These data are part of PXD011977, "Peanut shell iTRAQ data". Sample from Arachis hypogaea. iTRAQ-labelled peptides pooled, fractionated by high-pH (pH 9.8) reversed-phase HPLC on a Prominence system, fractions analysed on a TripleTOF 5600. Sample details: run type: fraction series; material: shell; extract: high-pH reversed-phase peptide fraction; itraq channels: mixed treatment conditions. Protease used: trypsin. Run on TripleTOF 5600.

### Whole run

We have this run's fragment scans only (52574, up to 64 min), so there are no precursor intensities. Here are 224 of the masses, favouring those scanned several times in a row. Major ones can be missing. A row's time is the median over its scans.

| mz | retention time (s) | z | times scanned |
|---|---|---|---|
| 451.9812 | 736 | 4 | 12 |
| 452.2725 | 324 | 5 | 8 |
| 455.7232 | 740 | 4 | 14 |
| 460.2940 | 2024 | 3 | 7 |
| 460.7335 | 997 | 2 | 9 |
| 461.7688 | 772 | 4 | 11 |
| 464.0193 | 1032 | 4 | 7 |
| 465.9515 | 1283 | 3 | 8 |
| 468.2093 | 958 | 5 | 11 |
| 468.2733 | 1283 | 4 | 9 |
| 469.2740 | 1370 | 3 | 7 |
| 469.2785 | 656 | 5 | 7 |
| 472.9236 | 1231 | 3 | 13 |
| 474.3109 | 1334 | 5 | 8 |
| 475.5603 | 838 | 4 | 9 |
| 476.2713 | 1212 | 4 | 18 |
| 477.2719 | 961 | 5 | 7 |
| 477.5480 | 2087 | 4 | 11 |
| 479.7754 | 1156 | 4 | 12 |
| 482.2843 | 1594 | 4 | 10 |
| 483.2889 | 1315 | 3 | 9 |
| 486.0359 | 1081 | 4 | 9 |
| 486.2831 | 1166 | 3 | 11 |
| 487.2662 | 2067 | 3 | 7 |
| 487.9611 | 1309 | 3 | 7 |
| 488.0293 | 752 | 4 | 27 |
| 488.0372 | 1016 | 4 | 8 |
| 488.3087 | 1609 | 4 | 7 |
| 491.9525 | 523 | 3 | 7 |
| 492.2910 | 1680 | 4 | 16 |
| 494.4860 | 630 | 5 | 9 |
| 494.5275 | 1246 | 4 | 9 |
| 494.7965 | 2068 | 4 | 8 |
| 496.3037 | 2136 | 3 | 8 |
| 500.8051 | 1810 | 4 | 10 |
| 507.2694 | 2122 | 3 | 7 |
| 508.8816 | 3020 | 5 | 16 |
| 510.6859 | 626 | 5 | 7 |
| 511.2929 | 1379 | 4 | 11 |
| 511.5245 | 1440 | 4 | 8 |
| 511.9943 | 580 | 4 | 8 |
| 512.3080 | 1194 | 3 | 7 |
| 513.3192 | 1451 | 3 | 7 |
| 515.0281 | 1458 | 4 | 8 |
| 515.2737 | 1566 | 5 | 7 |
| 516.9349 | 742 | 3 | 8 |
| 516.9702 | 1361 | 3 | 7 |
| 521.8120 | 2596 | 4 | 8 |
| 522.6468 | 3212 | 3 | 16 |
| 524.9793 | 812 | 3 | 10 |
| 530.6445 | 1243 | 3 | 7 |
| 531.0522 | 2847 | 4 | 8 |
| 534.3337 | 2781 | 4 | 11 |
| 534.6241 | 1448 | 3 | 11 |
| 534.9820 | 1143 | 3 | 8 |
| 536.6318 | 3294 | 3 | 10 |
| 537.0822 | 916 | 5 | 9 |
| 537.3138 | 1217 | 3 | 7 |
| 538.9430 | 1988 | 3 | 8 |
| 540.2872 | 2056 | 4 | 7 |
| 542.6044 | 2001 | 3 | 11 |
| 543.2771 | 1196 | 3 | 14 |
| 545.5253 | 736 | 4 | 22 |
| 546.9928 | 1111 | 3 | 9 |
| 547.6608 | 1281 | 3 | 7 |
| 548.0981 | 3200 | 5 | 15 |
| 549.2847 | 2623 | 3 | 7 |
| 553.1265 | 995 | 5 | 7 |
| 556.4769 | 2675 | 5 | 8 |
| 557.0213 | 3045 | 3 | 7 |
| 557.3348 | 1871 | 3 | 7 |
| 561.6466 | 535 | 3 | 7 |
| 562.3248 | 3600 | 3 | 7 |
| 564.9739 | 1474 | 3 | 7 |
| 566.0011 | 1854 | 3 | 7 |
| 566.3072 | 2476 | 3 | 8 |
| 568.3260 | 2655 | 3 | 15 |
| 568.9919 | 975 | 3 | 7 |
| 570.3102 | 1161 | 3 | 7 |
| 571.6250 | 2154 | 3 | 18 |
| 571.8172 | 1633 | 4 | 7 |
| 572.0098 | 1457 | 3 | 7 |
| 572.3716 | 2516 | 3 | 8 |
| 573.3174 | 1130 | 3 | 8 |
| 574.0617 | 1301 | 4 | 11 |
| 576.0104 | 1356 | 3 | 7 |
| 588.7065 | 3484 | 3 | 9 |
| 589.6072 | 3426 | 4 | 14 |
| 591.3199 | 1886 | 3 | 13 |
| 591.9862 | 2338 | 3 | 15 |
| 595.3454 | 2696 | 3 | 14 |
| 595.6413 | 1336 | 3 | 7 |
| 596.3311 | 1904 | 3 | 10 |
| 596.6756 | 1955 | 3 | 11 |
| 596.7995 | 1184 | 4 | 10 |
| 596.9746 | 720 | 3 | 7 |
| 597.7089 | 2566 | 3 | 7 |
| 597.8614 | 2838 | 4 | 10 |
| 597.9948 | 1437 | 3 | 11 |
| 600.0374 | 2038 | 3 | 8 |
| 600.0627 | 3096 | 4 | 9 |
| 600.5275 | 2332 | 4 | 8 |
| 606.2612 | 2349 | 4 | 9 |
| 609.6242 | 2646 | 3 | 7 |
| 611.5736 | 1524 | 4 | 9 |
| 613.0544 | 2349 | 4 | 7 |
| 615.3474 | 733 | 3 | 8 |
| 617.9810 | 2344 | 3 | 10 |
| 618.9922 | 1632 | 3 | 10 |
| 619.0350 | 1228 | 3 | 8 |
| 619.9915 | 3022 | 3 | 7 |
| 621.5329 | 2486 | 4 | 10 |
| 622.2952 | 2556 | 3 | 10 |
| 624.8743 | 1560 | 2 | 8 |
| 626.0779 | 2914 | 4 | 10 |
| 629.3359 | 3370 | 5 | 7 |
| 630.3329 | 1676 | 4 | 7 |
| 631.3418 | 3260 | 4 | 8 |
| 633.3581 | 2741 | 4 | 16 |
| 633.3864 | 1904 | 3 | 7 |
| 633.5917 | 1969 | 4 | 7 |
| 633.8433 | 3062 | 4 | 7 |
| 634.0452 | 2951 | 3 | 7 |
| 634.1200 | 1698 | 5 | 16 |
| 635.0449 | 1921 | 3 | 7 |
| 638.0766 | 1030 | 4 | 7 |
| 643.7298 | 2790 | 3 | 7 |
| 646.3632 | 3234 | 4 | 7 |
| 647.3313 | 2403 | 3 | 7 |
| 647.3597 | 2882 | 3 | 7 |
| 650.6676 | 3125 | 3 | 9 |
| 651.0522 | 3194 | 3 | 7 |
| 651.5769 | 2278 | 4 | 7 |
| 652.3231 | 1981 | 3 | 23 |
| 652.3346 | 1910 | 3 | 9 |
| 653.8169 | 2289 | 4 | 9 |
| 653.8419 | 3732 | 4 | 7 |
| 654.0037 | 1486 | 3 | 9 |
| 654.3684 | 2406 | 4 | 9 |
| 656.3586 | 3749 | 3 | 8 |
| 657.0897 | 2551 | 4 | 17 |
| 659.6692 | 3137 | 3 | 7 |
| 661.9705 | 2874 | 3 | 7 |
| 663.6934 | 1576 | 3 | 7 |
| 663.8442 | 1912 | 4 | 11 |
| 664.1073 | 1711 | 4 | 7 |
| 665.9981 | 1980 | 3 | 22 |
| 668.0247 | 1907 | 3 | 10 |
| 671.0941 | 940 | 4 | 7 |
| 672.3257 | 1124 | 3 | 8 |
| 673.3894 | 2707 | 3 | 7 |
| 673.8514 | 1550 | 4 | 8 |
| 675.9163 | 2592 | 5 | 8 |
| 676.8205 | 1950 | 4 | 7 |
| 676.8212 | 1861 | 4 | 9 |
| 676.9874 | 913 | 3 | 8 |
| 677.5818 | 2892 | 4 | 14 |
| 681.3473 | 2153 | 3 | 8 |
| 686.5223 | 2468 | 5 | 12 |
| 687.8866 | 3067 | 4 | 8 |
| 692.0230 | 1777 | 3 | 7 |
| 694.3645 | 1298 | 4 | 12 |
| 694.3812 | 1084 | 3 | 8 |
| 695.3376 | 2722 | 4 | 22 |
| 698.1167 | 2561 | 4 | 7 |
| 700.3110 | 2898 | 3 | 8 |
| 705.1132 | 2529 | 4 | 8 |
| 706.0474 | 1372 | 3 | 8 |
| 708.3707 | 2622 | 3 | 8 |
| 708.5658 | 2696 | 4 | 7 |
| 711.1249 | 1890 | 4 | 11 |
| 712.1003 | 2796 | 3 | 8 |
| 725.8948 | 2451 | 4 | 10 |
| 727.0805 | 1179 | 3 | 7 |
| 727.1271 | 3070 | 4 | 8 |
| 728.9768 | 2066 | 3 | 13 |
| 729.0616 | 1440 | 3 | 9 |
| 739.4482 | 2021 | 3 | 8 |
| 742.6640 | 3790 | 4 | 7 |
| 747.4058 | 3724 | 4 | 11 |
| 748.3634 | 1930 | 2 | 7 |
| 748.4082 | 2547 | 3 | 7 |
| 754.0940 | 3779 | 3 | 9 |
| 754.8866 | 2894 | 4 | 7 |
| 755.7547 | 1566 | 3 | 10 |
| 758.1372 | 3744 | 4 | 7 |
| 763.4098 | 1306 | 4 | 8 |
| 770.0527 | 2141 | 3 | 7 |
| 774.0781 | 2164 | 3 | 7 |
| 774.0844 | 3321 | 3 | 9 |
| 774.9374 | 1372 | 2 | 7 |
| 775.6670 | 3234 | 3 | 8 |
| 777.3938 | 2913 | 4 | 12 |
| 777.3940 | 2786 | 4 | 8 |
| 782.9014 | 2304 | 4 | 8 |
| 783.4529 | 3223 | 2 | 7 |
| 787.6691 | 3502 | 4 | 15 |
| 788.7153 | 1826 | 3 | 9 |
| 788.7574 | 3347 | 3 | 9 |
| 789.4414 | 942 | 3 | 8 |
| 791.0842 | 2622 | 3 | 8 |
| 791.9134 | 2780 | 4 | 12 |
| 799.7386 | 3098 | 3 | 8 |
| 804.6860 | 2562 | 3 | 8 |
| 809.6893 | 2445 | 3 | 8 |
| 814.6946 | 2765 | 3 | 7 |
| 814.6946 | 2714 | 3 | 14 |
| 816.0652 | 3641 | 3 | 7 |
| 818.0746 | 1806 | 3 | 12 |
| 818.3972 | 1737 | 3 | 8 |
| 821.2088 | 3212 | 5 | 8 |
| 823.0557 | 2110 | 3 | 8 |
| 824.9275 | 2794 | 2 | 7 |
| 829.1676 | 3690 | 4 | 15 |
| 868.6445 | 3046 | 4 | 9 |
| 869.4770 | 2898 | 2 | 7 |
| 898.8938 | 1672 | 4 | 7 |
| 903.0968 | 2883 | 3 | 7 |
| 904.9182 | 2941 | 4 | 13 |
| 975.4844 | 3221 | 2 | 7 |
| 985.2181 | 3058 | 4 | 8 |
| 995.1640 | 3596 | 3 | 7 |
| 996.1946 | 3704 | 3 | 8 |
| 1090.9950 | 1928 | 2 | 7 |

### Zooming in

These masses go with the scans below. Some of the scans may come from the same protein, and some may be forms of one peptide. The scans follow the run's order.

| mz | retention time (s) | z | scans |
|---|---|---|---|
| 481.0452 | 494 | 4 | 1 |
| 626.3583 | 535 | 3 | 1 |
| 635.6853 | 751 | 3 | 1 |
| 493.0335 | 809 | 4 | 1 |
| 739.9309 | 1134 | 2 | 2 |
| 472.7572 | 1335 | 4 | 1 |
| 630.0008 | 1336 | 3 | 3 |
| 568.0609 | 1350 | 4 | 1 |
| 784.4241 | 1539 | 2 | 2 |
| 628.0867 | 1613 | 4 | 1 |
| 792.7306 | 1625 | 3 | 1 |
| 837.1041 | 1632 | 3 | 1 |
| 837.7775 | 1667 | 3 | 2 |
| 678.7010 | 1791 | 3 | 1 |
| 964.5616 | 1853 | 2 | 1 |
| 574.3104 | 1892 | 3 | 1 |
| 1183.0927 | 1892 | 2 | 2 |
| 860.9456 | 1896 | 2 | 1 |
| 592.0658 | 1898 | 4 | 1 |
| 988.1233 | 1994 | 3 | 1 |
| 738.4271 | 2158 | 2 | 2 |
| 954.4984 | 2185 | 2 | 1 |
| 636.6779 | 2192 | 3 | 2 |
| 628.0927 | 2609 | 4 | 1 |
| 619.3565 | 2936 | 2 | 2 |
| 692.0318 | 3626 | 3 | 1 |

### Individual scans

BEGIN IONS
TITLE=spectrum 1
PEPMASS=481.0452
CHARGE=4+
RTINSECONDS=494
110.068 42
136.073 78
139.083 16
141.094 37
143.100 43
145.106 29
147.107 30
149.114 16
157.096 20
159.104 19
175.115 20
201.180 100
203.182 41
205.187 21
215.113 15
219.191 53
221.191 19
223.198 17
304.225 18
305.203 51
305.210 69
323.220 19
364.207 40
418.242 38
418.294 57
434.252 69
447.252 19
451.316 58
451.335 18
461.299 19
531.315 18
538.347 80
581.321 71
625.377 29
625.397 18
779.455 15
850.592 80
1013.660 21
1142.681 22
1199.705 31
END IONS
Leading candidate: (itraq8)-IK(itraq8)YEGPSSK(itraq8)
Posterior probability: 99%
Protein: Xylose isomerase (Ahy_B03g064806, A0A445A0D9)
Marked peaks: [(136.073, "immonium Y"), (305.210, "cleaved tag"), (418.294, "b1"), (451.316, "y1"), (538.347, "y2"), (625.377, "y3"), (779.455, "y5"), (850.592, "b2"), (1013.660, "b3"), (1142.681, "b4"), (1199.705, "b5")]

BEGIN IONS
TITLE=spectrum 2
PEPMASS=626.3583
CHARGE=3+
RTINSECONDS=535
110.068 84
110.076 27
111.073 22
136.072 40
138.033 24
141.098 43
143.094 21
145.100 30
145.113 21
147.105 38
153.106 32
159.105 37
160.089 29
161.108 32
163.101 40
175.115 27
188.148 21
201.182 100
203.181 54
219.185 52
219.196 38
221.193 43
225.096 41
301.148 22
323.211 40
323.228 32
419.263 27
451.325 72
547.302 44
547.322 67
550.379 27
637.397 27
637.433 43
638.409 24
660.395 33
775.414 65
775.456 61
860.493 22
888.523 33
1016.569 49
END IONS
Leading candidate: (itraq8)-GGQIDLQSHSVK(itraq8)
Posterior probability: 99%
Protein: Srp40 C-terminal domain-containing protein (Ahy_B01g055015, A0A445AUU6)
Marked peaks: [(419.263, "b2"), (451.325, "y1"), (547.322, "b3"), (550.379, "y2"), (637.433, "y3"), (660.395, "b4"), (775.414, "b5"), (888.523, "b6"), (1016.569, "b7")]

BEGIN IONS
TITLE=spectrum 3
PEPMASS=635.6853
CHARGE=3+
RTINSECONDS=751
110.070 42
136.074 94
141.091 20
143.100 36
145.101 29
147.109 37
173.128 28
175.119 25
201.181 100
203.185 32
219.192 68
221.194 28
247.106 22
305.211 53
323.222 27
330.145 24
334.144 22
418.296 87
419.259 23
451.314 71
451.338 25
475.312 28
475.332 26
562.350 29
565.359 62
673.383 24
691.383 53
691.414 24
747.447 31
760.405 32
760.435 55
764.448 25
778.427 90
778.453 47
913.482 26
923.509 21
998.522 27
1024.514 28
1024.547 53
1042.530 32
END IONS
Leading candidate: (itraq8)-LGSESYTVQANK(itraq8)
Posterior probability: 99%
Protein: Uncharacterized protein (Ahy_A04g017104, A0A445DA02)
Marked peaks: [(136.074, "immonium Y"), (305.211, "cleaved tag"), (418.296, "b1"), (451.314, "y1"), (475.312, "b2"), (562.350, "b3"), (565.359, "y2"), (673.383, "b4-18"), (691.383, "b4"), (760.405, "b5-18"), (764.448, "y4"), (778.427, "b5"), (1024.514, "b7-18"), (1042.530, "b7")]

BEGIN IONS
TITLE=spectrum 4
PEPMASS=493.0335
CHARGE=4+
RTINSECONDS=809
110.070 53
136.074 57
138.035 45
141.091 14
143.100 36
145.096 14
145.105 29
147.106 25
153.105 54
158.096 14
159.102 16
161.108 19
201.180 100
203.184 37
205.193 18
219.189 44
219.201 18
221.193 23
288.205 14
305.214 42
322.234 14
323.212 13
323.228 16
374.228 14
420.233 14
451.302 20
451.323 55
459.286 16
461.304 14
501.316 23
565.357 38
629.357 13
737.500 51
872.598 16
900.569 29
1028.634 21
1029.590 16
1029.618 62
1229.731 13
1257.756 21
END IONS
Leading candidate: (itraq8)-K(itraq8)YEVEFNK(itraq8)
Posterior probability: 99%
Protein: poly(A)-specific ribonuclease (Ahy_A06g030722, A0A445CX71)
Marked peaks: [(136.074, "immonium Y"), (451.323, "y1"), (565.357, "y2"), (629.357, "b5(2+)"), (737.500, "b1"), (872.598, "a2"), (900.569, "b2"), (1029.618, "b3")]

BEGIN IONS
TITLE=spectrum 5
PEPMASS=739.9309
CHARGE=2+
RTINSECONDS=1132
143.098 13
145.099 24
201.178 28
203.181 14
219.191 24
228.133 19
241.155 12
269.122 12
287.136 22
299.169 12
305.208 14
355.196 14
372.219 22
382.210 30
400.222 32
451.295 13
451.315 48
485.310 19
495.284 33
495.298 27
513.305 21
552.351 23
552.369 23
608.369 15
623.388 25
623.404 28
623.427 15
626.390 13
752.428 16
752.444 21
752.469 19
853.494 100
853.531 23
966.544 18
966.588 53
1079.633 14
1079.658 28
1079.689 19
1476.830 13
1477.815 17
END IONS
Leading candidate: TAGGLLLTEATK(itraq8)
Posterior probability: 99%
Protein: 20 kDa chaperonin, chloroplastic (Ahy_A03g010753, A0A445DND4)
Marked peaks: [(145.099, "a2"), (228.133, "GGL internal"), (269.122, "b4-18"), (287.136, "b4"), (382.210, "b5-18"), (400.222, "b5"), (451.315, "y1"), (485.310, "a6"), (495.298, "b6-18"), (513.305, "b6"), (552.369, "y2"), (608.369, "b7-18"), (623.404, "y3"), (626.390, "b7"), (752.444, "y4"), (853.494, "y5"), (966.588, "y6"), (1079.658, "y7")]

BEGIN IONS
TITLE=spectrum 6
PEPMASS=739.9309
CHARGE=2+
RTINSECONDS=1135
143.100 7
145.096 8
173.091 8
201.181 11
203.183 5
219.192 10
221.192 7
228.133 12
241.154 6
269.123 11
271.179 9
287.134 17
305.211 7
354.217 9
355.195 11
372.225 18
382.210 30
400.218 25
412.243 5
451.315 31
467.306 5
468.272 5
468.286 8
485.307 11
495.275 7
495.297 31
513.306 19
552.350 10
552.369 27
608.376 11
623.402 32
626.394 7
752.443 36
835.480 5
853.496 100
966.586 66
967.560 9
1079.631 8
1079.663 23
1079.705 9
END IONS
The same precursor as scan 5 and at about the same time. The peaks in common include scan 5's b7, y1, y2, y3, y4, y5, y6 and y7.
Leading candidate: TAGGLLLTEATK(itraq8)
Posterior probability: 99%
Protein: 20 kDa chaperonin, chloroplastic (Ahy_A03g010753, A0A445DND4)
Marked peaks: [(145.096, "a2"), (173.091, "b2"), (228.133, "GGL internal"), (269.123, "b4-18"), (287.134, "b4"), (305.211, "cleaved tag"), (372.225, "a5"), (382.210, "b5-18"), (400.218, "b5"), (451.315, "y1"), (485.307, "a6"), (495.297, "b6-18"), (513.306, "b6"), (552.369, "y2"), (608.376, "b7-18"), (623.402, "y3"), (626.394, "b7"), (752.443, "y4"), (835.480, "y5-18"), (853.496, "y5"), (966.586, "y6"), (1079.663, "y7")]

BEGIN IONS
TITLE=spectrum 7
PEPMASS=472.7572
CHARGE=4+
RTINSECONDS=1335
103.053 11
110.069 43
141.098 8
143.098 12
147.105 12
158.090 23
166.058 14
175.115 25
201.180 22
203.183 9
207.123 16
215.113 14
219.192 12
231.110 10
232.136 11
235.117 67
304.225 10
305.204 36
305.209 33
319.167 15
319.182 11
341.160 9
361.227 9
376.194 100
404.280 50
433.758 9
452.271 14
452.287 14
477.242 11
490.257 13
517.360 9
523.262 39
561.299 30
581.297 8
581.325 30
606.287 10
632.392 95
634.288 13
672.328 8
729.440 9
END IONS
Leading candidate: (itraq8)-VLDPHIEEQFGSGR
Posterior probability: 99%
Protein: 40S ribosomal protein S8 (Ahy_B01g052199, A0A445ANU2)
Marked peaks: [(110.069, "immonium H"), (158.090, "y1-17"), (207.123, "PH-28 internal"), (215.113, "y2-17"), (232.136, "y2"), (235.117, "PH internal"), (305.209, "cleaved tag"), (319.167, "y3"), (376.194, "y4"), (404.280, "b1"), (433.758, "b5(2+)"), (477.242, "PHIE internal"), (517.360, "b2"), (523.262, "y5"), (606.287, "PHIEE internal"), (632.392, "b3"), (634.288, "y6-17"), (729.440, "b4")]

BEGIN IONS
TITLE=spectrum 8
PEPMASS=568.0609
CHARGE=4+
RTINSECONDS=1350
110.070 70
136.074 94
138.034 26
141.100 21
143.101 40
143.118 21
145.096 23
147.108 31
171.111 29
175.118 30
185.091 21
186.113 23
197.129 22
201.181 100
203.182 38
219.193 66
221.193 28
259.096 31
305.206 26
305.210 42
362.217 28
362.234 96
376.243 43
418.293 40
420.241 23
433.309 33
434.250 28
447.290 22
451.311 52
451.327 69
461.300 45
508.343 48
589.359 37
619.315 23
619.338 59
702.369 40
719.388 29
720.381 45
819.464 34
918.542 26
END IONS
Leading candidate: (itraq8)-GVQLDVMDHENLYK(itraq8)
Posterior probability: 25%
Close rivals: something else 75%
Protein: Uncharacterized protein (Ahy_A01g001768, A0A445EPD7), if the peptide is right
Marked peaks: [(110.070, "immonium H"), (136.074, "immonium Y"), (305.210, "cleaved tag"), (362.234, "b1"), (433.309, "a2"), (451.311, "y1"), (461.300, "b2"), (589.359, "b3")]

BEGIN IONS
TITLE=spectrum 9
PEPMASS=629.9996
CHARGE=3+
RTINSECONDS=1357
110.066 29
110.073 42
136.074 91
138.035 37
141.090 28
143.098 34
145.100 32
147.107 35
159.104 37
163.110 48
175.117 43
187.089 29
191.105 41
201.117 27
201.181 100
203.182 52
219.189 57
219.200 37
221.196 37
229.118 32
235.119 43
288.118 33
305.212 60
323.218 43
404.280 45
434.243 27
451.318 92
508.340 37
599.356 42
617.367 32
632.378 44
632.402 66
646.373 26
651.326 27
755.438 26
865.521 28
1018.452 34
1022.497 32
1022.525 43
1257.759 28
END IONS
Leading candidate: (itraq8)-VLDPHIEEQFGSGR
Posterior probability: 90%
Protein: 40S ribosomal protein S8 (Ahy_B01g052199, A0A445ANU2)
Marked peaks: [(110.073, "immonium H"), (175.117, "y1"), (305.212, "cleaved tag"), (404.280, "b1"), (632.402, "b3"), (651.326, "y6"), (1022.497, "y9")]

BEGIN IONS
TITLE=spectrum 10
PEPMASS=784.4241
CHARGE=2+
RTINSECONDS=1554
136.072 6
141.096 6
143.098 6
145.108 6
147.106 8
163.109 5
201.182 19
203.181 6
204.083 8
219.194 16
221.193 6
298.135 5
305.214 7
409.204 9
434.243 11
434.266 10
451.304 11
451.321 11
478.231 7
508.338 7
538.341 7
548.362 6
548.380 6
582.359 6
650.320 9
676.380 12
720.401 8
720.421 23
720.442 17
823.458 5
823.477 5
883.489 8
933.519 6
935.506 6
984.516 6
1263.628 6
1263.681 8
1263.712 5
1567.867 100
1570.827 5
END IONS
Leading candidate: (itraq8)-ELEFYMK(itraq8)
Posterior probability: 90%
Protein: 40S ribosomal protein S8 (Ahy_B01g052199, A0A445ANU2)
Marked peaks: [(305.214, "cleaved tag"), (451.321, "y1"), (582.359, "y2"), (676.380, "b3"), (823.458, "b4"), (1567.867, "parent")]

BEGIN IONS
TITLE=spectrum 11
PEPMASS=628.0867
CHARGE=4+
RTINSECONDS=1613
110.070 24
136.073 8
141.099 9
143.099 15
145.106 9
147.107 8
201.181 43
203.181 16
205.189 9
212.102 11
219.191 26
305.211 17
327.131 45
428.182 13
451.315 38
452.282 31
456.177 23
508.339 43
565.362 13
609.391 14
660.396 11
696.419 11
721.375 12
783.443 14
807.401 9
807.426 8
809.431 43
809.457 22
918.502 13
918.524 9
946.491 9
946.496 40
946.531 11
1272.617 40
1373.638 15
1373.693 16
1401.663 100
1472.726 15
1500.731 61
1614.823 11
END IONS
Leading candidate: (itraq8)-FLEDHPGGDEVLLSSTGK(itraq8)
Posterior probability: 99%
Protein: Cytochrome b5 heme-binding domain-containing protein (Ahy_B02g060506, A0A445AIJ9)
Marked peaks: [(110.070, "immonium H"), (212.102, "PGG internal"), (305.211, "cleaved tag"), (327.131, "PGGD internal"), (451.315, "y1"), (452.282, "b1"), (508.339, "y2"), (565.362, "b2"), (609.391, "y3"), (696.419, "y4"), (783.443, "y5"), (807.401, "b12(2+)"), (809.431, "b4"), (918.502, "a5"), (946.491, "b5"), (1272.617, "b9"), (1401.663, "b10"), (1472.726, "a11"), (1500.731, "b11")]

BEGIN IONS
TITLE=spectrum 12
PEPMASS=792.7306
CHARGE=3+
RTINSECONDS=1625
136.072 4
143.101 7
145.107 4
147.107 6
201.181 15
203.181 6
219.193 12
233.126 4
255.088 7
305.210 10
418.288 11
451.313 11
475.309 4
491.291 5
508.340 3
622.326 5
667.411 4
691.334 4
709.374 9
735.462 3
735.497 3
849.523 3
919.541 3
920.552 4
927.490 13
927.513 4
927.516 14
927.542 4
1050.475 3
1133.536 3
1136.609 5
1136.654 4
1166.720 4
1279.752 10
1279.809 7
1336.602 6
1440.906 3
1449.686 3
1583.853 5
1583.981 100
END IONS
Leading candidate: (itraq8)-WMSPDETANIPYSEK(itraq8)
Posterior probability: 99%
Protein: Manganese-transporting ATPase PDR2 (Ahy_A08g041056, A0A445C1J5)
Marked peaks: [(136.072, "immonium Y"), (305.210, "cleaved tag"), (451.313, "y1"), (491.291, "b1"), (622.326, "b2"), (927.513, "y5"), (1050.475, "b6"), (1136.609, "y7-18"), (1336.602, "b9"), (1449.686, "b10")]

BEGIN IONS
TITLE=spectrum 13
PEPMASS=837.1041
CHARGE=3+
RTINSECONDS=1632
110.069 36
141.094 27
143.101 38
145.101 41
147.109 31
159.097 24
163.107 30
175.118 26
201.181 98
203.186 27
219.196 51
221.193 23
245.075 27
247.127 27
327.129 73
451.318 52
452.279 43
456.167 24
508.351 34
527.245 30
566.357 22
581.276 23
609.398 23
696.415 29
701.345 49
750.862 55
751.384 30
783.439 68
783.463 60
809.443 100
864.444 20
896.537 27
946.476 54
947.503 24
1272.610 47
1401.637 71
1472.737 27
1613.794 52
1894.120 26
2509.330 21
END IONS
Same neutral mass as scan 11, in a different charge state and at about the same time. Recurring here: scan 11's b1, b4, b5, b9, b10, y1, y3 and y4.
Leading candidate: (itraq8)-FLEDHPGGDEVLLSSTGK(itraq8)
Posterior probability: 99%
Protein: Cytochrome b5 heme-binding domain-containing protein (Ahy_B02g060506, A0A445AIJ9)
Marked peaks: [(110.069, "immonium H"), (245.075, "ED internal"), (327.129, "PGGD internal"), (451.318, "y1"), (452.279, "b1"), (456.167, "PGGDE internal"), (609.398, "y3"), (696.415, "y4"), (701.345, "b10(2+)"), (750.862, "b11(2+)"), (783.463, "y5"), (809.443, "b4"), (896.537, "y6"), (946.476, "b5"), (1272.610, "b9"), (1401.637, "b10"), (1613.794, "b12"), (2509.330, "parent")]

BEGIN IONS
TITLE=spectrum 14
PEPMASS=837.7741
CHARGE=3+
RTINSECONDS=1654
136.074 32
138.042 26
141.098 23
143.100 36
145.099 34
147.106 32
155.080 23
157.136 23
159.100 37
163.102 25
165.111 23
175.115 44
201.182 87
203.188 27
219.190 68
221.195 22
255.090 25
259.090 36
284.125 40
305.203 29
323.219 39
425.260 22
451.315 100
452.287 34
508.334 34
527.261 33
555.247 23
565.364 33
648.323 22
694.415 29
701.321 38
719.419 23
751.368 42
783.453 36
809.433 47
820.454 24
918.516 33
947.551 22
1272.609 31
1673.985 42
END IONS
Leading candidate: (itraq8)-FLEDHPGGDEVLLSSTGK(itraq8) at M+2
Posterior probability: 99%
Protein: Cytochrome b5 heme-binding domain-containing protein (Ahy_B02g060506, A0A445AIJ9)
Marked peaks: [(305.203, "y3(2+)"), (451.315, "y1"), (452.287, "b1"), (508.334, "y2"), (565.364, "b2"), (694.415, "b3"), (701.321, "b10(2+)"), (783.453, "y5"), (809.433, "b4"), (1272.609, "b9")]

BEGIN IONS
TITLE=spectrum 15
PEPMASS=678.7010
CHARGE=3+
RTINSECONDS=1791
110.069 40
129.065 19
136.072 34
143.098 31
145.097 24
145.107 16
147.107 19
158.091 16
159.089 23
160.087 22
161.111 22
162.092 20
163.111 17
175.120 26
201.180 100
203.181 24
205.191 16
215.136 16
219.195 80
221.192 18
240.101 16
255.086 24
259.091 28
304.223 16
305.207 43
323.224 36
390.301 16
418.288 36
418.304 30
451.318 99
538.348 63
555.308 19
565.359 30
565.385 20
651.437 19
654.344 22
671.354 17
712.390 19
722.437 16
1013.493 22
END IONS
Leading candidate: (itraq8)-LFM(ox)EN(deam)GIEQLSK(itraq8)
Posterior probability: 95%
Protein: Ferredoxin--nitrite reductase, chloroplastic (Ahy_B10g103087, A0A444X377)
Marked peaks: [(390.301, "a1"), (418.304, "b1"), (451.318, "y1"), (538.348, "y2"), (565.359, "b2"), (651.437, "y3"), (712.390, "b3"), (1013.493, "b6")]

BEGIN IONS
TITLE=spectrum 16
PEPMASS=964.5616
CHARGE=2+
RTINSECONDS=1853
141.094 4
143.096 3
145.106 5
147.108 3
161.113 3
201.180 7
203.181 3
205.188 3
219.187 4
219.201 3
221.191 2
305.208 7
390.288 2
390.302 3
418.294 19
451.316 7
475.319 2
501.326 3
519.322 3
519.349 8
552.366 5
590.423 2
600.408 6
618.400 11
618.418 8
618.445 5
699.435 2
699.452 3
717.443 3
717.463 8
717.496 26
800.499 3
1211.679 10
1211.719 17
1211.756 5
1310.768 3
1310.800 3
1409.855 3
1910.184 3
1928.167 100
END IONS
Leading candidate: (itraq8)-ITVVPNSLTFTK(itraq8)
Posterior probability: 99%
Protein: Subtilisin-like protease (Ahy_A04g017838, A0A445DC98)
Marked peaks: [(390.302, "a1"), (418.294, "b1"), (451.316, "y1"), (501.326, "b2-18"), (519.349, "b2"), (552.366, "y2"), (590.423, "a3"), (600.408, "b3-18"), (618.418, "b3"), (699.435, "y3"), (1211.679, "y8"), (1211.719, "b9-18"), (1310.768, "y9"), (1409.855, "y10"), (1928.167, "parent")]

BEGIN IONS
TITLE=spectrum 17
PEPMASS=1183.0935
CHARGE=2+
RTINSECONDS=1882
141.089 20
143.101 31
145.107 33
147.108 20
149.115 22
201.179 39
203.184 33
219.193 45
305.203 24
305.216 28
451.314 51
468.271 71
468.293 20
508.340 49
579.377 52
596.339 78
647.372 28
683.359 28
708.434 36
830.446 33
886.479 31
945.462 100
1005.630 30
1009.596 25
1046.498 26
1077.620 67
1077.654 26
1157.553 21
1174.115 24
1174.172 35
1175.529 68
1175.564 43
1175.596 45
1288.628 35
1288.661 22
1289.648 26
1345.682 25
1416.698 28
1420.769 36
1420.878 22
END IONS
Leading candidate: (itraq8)-YQSFDTEIGAQIEAGK(itraq8)
Posterior probability: 99%
Protein: Xylose isomerase (Ahy_B03g064806, A0A445A0D9)
Marked peaks: [(451.314, "y1"), (468.271, "b1"), (508.340, "y2"), (579.377, "y3"), (596.339, "b2"), (683.359, "b3"), (830.446, "b4"), (945.462, "b5"), (1046.498, "b6"), (1077.620, "y8"), (1157.553, "b7-18"), (1174.115, "parent-18(2+)"), (1175.564, "b7"), (1288.628, "b8"), (1345.682, "b9"), (1416.698, "b10"), (1420.769, "y11")]

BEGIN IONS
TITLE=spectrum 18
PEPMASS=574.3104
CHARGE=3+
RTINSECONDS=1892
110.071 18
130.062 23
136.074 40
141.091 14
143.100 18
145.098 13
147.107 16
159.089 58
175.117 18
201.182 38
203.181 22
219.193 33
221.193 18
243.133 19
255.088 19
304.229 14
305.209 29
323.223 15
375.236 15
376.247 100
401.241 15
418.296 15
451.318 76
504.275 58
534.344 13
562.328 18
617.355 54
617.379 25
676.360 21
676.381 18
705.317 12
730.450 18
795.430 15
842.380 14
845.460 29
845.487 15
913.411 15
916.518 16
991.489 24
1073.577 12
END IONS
Leading candidate: (itraq8)-AWNEADIIEISR
Posterior probability: 99%
Protein: Carbohydrate kinase PfkB domain-containing protein (Ahy_A06g027138, A0A445CMS0)
Marked peaks: [(159.089, "immonium W"), (175.117, "y1"), (243.133, "IE internal"), (375.236, "y3"), (376.247, "b1"), (504.275, "y4"), (534.344, "a2"), (562.328, "b2"), (617.355, "y5"), (676.381, "b3"), (730.450, "y6"), (845.460, "y7"), (916.518, "y8"), (991.489, "b6")]

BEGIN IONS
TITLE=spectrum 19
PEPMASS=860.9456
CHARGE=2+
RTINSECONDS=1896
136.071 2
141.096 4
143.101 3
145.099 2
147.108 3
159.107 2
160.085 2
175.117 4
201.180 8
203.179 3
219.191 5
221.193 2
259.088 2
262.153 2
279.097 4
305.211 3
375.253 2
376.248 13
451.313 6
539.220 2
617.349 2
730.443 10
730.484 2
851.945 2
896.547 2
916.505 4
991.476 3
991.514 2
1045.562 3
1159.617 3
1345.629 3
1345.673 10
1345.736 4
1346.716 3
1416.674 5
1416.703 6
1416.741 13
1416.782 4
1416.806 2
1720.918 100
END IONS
The same neutral mass as scan 18, in a different charge state and at about the same time. Recurring here: scan 18's b1, b6, y1, y6 and y8.
Leading candidate: (itraq8)-AWNEADIIEISR
Posterior probability: 99%
Protein: Carbohydrate kinase PfkB domain-containing protein (Ahy_A06g027138, A0A445CMS0)
Marked peaks: [(175.117, "y1"), (262.153, "y2"), (305.211, "cleaved tag"), (376.248, "b1"), (730.443, "y6"), (851.945, "parent-18(2+)"), (916.505, "y8"), (991.476, "b6"), (1045.562, "y9"), (1159.617, "y10"), (1345.673, "y11"), (1346.716, "b9"), (1720.918, "parent")]

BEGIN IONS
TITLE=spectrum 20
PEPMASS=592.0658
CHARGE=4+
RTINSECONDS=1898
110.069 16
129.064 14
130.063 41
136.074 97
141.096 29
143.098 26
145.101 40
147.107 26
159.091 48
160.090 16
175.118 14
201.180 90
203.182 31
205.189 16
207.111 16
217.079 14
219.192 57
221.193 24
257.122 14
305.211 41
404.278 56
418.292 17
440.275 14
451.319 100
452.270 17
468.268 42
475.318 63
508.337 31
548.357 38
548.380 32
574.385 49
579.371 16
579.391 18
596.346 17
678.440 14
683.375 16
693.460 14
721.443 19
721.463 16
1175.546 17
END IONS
The same neutral mass as scan 17, at another charge and at about the same time. Shared peaks include that scan's b1, b2, b7, y1, y2 and y3.
Leading candidate: (itraq8)-YQSFDTEIGAQIEAGK(itraq8)
Posterior probability: 90%
Protein: Xylose isomerase (Ahy_B03g064806, A0A445A0D9)
Marked peaks: [(136.074, "immonium Y"), (257.122, "GAQ internal"), (305.211, "cleaved tag"), (440.275, "a1"), (451.319, "y1"), (468.268, "b1"), (508.337, "y2"), (579.371, "y3"), (596.346, "b2"), (683.375, "b3"), (1175.546, "b7")]

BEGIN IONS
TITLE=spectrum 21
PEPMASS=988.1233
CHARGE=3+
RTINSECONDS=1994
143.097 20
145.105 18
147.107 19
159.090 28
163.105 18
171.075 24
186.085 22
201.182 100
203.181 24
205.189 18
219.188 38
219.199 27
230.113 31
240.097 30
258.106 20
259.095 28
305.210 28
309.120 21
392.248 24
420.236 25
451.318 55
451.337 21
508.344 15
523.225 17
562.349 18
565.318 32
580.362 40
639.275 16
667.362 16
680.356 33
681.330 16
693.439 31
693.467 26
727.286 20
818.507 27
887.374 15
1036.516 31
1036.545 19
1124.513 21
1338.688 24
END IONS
Leading candidate: (ac)-AGSSEEGQVIGC(cam)HSVDAWTQQLEK(itraq8)
Posterior probability: 90%
Protein: Thioredoxin domain-containing protein (Ahy_Scaffold1g106695, A0A444WRB8)
Marked peaks: [(159.090, "immonium W"), (171.075, "b2"), (230.113, "a3"), (240.097, "b3-18"), (258.106, "b3"), (305.210, "cleaved tag"), (451.318, "y1"), (562.349, "y2-18"), (580.362, "y2"), (693.439, "y3"), (887.374, "b9")]

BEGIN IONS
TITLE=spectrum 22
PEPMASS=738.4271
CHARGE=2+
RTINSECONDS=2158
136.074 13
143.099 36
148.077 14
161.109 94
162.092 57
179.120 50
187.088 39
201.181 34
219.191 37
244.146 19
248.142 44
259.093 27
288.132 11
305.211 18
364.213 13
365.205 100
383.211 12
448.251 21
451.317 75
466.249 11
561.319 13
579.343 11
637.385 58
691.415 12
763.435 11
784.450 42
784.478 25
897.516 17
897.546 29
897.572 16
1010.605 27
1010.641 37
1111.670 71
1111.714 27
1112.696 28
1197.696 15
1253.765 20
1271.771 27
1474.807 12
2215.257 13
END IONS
Leading candidate: HRATLLEFGK(itraq8)
Posterior probability: 95%
Protein: Uncharacterized protein (Ahy_A01g001768, A0A445EPD7)
Marked peaks: [(305.211, "cleaved tag"), (365.205, "b3"), (451.317, "y1"), (466.249, "b4"), (561.319, "b5-18"), (579.343, "b5"), (784.450, "y4"), (897.546, "y5"), (1010.605, "y6"), (1111.670, "y7")]

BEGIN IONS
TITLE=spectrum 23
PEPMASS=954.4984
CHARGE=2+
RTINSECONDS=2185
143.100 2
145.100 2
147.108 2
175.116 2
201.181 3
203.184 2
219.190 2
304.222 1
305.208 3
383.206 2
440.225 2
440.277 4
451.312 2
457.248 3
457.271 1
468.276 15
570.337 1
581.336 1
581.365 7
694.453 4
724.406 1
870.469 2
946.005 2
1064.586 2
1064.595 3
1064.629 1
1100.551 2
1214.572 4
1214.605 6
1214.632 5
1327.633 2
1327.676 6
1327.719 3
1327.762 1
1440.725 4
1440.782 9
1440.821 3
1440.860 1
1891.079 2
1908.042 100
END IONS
Leading candidate: (itraq8)-YLINTENWLGPQR
Posterior probability: 99%
Protein: Lysosomal Pro-X carboxypeptidase (Ahy_B01g053196, A0A445ARC0)
Marked peaks: [(175.116, "y1"), (383.206, "y3-17"), (440.225, "y4-17"), (440.277, "a1"), (457.248, "y4"), (468.276, "b1"), (570.337, "y5"), (581.365, "b2"), (694.453, "b3"), (870.469, "y7"), (946.005, "parent-17(2+)"), (1100.551, "y9"), (1214.605, "y10"), (1327.676, "y11"), (1440.782, "y12"), (1908.042, "parent")]

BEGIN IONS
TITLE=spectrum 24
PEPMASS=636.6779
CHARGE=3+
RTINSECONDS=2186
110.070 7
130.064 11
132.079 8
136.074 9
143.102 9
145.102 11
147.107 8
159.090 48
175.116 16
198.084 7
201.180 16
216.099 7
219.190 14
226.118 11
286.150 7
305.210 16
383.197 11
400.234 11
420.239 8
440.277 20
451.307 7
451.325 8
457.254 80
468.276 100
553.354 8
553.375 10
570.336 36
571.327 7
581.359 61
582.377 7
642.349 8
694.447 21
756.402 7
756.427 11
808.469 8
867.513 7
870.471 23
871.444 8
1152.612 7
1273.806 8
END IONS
The same neutral mass as scan 23, in a different charge state and at about the same time. The peaks in common include that scan's b1, b2, b3, y1, y4, y5 and y7.
Leading candidate: (itraq8)-YLINTENWLGPQR
Posterior probability: 99%
Protein: Lysosomal Pro-X carboxypeptidase (Ahy_B01g053196, A0A445ARC0)
Marked peaks: [(136.074, "immonium Y"), (159.090, "immonium W"), (175.116, "y1"), (216.099, "NT internal"), (226.118, "PQ internal"), (286.150, "y2-17"), (383.197, "y3-17"), (400.234, "y3"), (440.277, "a1"), (457.254, "y4"), (468.276, "b1"), (553.375, "a2"), (570.336, "y5"), (581.359, "b2"), (694.447, "b3"), (756.427, "y6"), (870.471, "y7"), (1152.612, "b7")]

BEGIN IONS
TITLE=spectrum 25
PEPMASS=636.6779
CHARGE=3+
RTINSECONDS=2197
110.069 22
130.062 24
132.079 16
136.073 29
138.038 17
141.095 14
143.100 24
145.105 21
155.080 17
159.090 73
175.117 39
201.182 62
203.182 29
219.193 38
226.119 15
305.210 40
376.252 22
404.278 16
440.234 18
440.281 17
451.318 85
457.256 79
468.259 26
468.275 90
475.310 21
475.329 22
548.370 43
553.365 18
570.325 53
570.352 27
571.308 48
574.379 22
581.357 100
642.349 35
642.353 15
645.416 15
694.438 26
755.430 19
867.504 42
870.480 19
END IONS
Same precursor as scan 24 and at about the same time. Recurring here: that scan's b1, b2, b3, y1, y4 and y5.
Leading candidate: (itraq8)-YLINTENWLGPQR
Posterior probability: 99%
Protein: Lysosomal Pro-X carboxypeptidase (Ahy_B01g053196, A0A445ARC0)
Marked peaks: [(136.073, "immonium Y"), (159.090, "immonium W"), (175.117, "y1"), (305.210, "cleaved tag"), (440.234, "y4-17"), (440.281, "a1"), (457.256, "y4"), (468.275, "b1"), (553.365, "a2"), (570.325, "y5"), (581.357, "b2"), (694.438, "b3")]

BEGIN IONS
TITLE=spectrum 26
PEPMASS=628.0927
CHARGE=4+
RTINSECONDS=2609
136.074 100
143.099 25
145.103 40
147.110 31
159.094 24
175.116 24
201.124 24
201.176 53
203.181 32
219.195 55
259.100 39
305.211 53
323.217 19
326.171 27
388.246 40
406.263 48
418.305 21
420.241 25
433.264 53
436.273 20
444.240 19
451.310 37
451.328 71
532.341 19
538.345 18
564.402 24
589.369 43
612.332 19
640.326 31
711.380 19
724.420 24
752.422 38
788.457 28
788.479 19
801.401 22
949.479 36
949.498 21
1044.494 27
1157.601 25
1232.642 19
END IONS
Leading candidate: (itraq8)-QVGYIVTSSLLNENHDFLR
Posterior probability: 90%
Protein: AP-2 complex subunit alpha (Ahy_A08g039418, A0A445BW90)
Marked peaks: [(136.074, "immonium Y"), (175.116, "y1"), (305.211, "cleaved tag"), (433.264, "b1"), (532.341, "b2"), (589.369, "b3"), (752.422, "b4"), (801.401, "y6"), (1044.494, "y8")]

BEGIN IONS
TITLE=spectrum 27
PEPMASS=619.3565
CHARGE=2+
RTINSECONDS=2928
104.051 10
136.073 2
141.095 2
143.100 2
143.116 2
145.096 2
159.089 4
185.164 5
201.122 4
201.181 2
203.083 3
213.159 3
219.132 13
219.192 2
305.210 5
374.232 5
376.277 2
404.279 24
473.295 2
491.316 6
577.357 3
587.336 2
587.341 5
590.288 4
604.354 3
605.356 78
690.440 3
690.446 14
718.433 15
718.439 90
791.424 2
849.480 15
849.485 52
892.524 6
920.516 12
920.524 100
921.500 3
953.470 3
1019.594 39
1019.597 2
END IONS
Leading candidate: (itraq8)-VSNIMAVLS
Posterior probability: 99%
Protein: a variant or close relative of 20 kDa chaperonin, chloroplastic (Ahy_A03g010753, A0A445DND4)
Marked peaks: [(104.051, "immonium M"), (185.164, "VL-28 internal"), (201.122, "y2-18"), (203.083, "MA internal"), (213.159, "VL internal"), (219.132, "y2"), (305.210, "cleaved tag"), (404.279, "b1"), (473.295, "b2-18"), (491.316, "b2"), (577.357, "a3"), (587.341, "b3-18"), (605.356, "b3"), (690.446, "a4"), (718.439, "b4"), (849.480, "b5"), (892.524, "a6"), (920.516, "b6"), (1019.594, "b7")]

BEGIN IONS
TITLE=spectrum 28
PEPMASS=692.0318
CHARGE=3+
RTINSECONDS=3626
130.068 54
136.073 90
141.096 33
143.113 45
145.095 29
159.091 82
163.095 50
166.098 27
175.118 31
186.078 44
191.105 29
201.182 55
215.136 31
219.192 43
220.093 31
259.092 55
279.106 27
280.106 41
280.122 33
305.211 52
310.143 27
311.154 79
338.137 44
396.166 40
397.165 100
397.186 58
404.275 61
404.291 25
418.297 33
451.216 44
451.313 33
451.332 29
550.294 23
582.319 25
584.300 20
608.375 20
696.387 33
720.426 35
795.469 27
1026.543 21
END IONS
Leading candidate: (itraq8)-LETASTSIGMETFRAR
Posterior probability: 20%
Close rivals: (itraq8)-MM(ox)WLIDELGIEVFR at M+2 15%; (itraq8)-M(ox)MWLIDELGIEVFR at M+2 15%; something else 50%
Marked peaks, assuming the first: [(175.118, "y1"), (305.211, "cleaved tag"), (418.297, "b1"), (584.300, "y10(2+)")]

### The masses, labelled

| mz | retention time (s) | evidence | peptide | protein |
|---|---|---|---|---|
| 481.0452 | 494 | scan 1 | (itraq8)-IK(itraq8)YEGPSSK(itraq8) | Xylose isomerase (A0A445A0D9) |
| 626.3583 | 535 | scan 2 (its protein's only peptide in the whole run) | (itraq8)-GGQIDLQSHSVK(itraq8) | Srp40 C-terminal domain-containing protein (A0A445AUU6) (rests on one peptide) |
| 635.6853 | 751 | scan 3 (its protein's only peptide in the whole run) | (itraq8)-LGSESYTVQANK(itraq8) | Uncharacterized protein (A0A445DA02) (rests on one peptide) |
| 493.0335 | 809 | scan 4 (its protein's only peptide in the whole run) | (itraq8)-K(itraq8)YEVEFNK(itraq8) | poly(A)-specific ribonuclease (A0A445CX71) (rests on one peptide) |
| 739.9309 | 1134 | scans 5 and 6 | TAGGLLLTEATK(itraq8) | 20 kDa chaperonin, chloroplastic (A0A445DND4) |
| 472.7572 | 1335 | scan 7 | (itraq8)-VLDPHIEEQFGSGR | 40S ribosomal protein S8 (A0A445ANU2) |
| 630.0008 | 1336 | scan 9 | (itraq8)-VLDPHIEEQFGSGR | 40S ribosomal protein S8 (A0A445ANU2) |
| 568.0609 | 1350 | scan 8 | (itraq8)-GVQLDVMDHENLYK(itraq8) (only a guess) | Uncharacterized protein (A0A445EPD7), if the peptide is right |
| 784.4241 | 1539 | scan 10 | (itraq8)-ELEFYMK(itraq8) | 40S ribosomal protein S8 (A0A445ANU2) |
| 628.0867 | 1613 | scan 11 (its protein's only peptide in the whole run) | (itraq8)-FLEDHPGGDEVLLSSTGK(itraq8) | Cytochrome b5 heme-binding domain-containing protein (A0A445AIJ9) (rests on one peptide) |
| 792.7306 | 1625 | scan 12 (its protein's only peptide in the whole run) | (itraq8)-WMSPDETANIPYSEK(itraq8) | Manganese-transporting ATPase PDR2 (A0A445C1J5) (rests on one peptide) |
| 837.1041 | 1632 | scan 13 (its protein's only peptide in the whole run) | (itraq8)-FLEDHPGGDEVLLSSTGK(itraq8) | Cytochrome b5 heme-binding domain-containing protein (A0A445AIJ9) (rests on one peptide) |
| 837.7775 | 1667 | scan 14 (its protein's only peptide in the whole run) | (itraq8)-FLEDHPGGDEVLLSSTGK(itraq8) at M+2 | Cytochrome b5 heme-binding domain-containing protein (A0A445AIJ9) (rests on one peptide) |
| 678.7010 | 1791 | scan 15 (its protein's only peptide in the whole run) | (itraq8)-LFM(ox)EN(deam)GIEQLSK(itraq8) | Ferredoxin--nitrite reductase, chloroplastic (A0A444X377) (rests on one peptide) |
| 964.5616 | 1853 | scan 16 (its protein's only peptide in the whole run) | (itraq8)-ITVVPNSLTFTK(itraq8) | Subtilisin-like protease (A0A445DC98) (rests on one peptide) |
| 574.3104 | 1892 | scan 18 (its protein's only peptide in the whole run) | (itraq8)-AWNEADIIEISR | Carbohydrate kinase PfkB domain-containing protein (A0A445CMS0) (rests on one peptide) |
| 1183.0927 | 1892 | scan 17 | (itraq8)-YQSFDTEIGAQIEAGK(itraq8) | Xylose isomerase (A0A445A0D9) |
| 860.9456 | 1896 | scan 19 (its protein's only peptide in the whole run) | (itraq8)-AWNEADIIEISR | Carbohydrate kinase PfkB domain-containing protein (A0A445CMS0) (rests on one peptide) |
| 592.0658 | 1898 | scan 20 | (itraq8)-YQSFDTEIGAQIEAGK(itraq8) | Xylose isomerase (A0A445A0D9) |
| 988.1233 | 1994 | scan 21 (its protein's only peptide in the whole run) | (ac)-AGSSEEGQVIGC(cam)HSVDAWTQQLEK(itraq8) | Thioredoxin domain-containing protein (A0A444WRB8) (rests on one peptide) |
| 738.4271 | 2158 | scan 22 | HRATLLEFGK(itraq8) | Uncharacterized protein (A0A445EPD7) |
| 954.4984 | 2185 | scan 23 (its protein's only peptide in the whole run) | (itraq8)-YLINTENWLGPQR | Lysosomal Pro-X carboxypeptidase (A0A445ARC0) (rests on one peptide) |
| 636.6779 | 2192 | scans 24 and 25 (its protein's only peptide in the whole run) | (itraq8)-YLINTENWLGPQR | Lysosomal Pro-X carboxypeptidase (A0A445ARC0) (rests on one peptide) |
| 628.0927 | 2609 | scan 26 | (itraq8)-QVGYIVTSSLLNENHDFLR | AP-2 complex subunit alpha (A0A445BW90) |
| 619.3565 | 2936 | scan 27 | (itraq8)-VSNIMAVLS | a variant or close relative of 20 kDa chaperonin, chloroplastic (A0A445DND4) |
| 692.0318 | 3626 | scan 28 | (itraq8)-LETASTSIGMETFRAR (only a guess) | - |

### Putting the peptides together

- Scans 1, 17 and 20: 2 peptides of Xylose isomerase (Ahy_B03g064806, A0A445A0D9). These scans cover residues 51-59 and 452-467 of its 501 residues.
- Scans 5, 6 and 27: 2 peptides of 20 kDa chaperonin, chloroplastic (Ahy_A03g010753, A0A445DND4) or of its close relatives.
- Scans 7, 9 and 10: 2 peptides of 40S ribosomal protein S8 (Ahy_B01g052199, A0A445ANU2). These scans cover residues 164-177 and 201-207 of its 218 residues.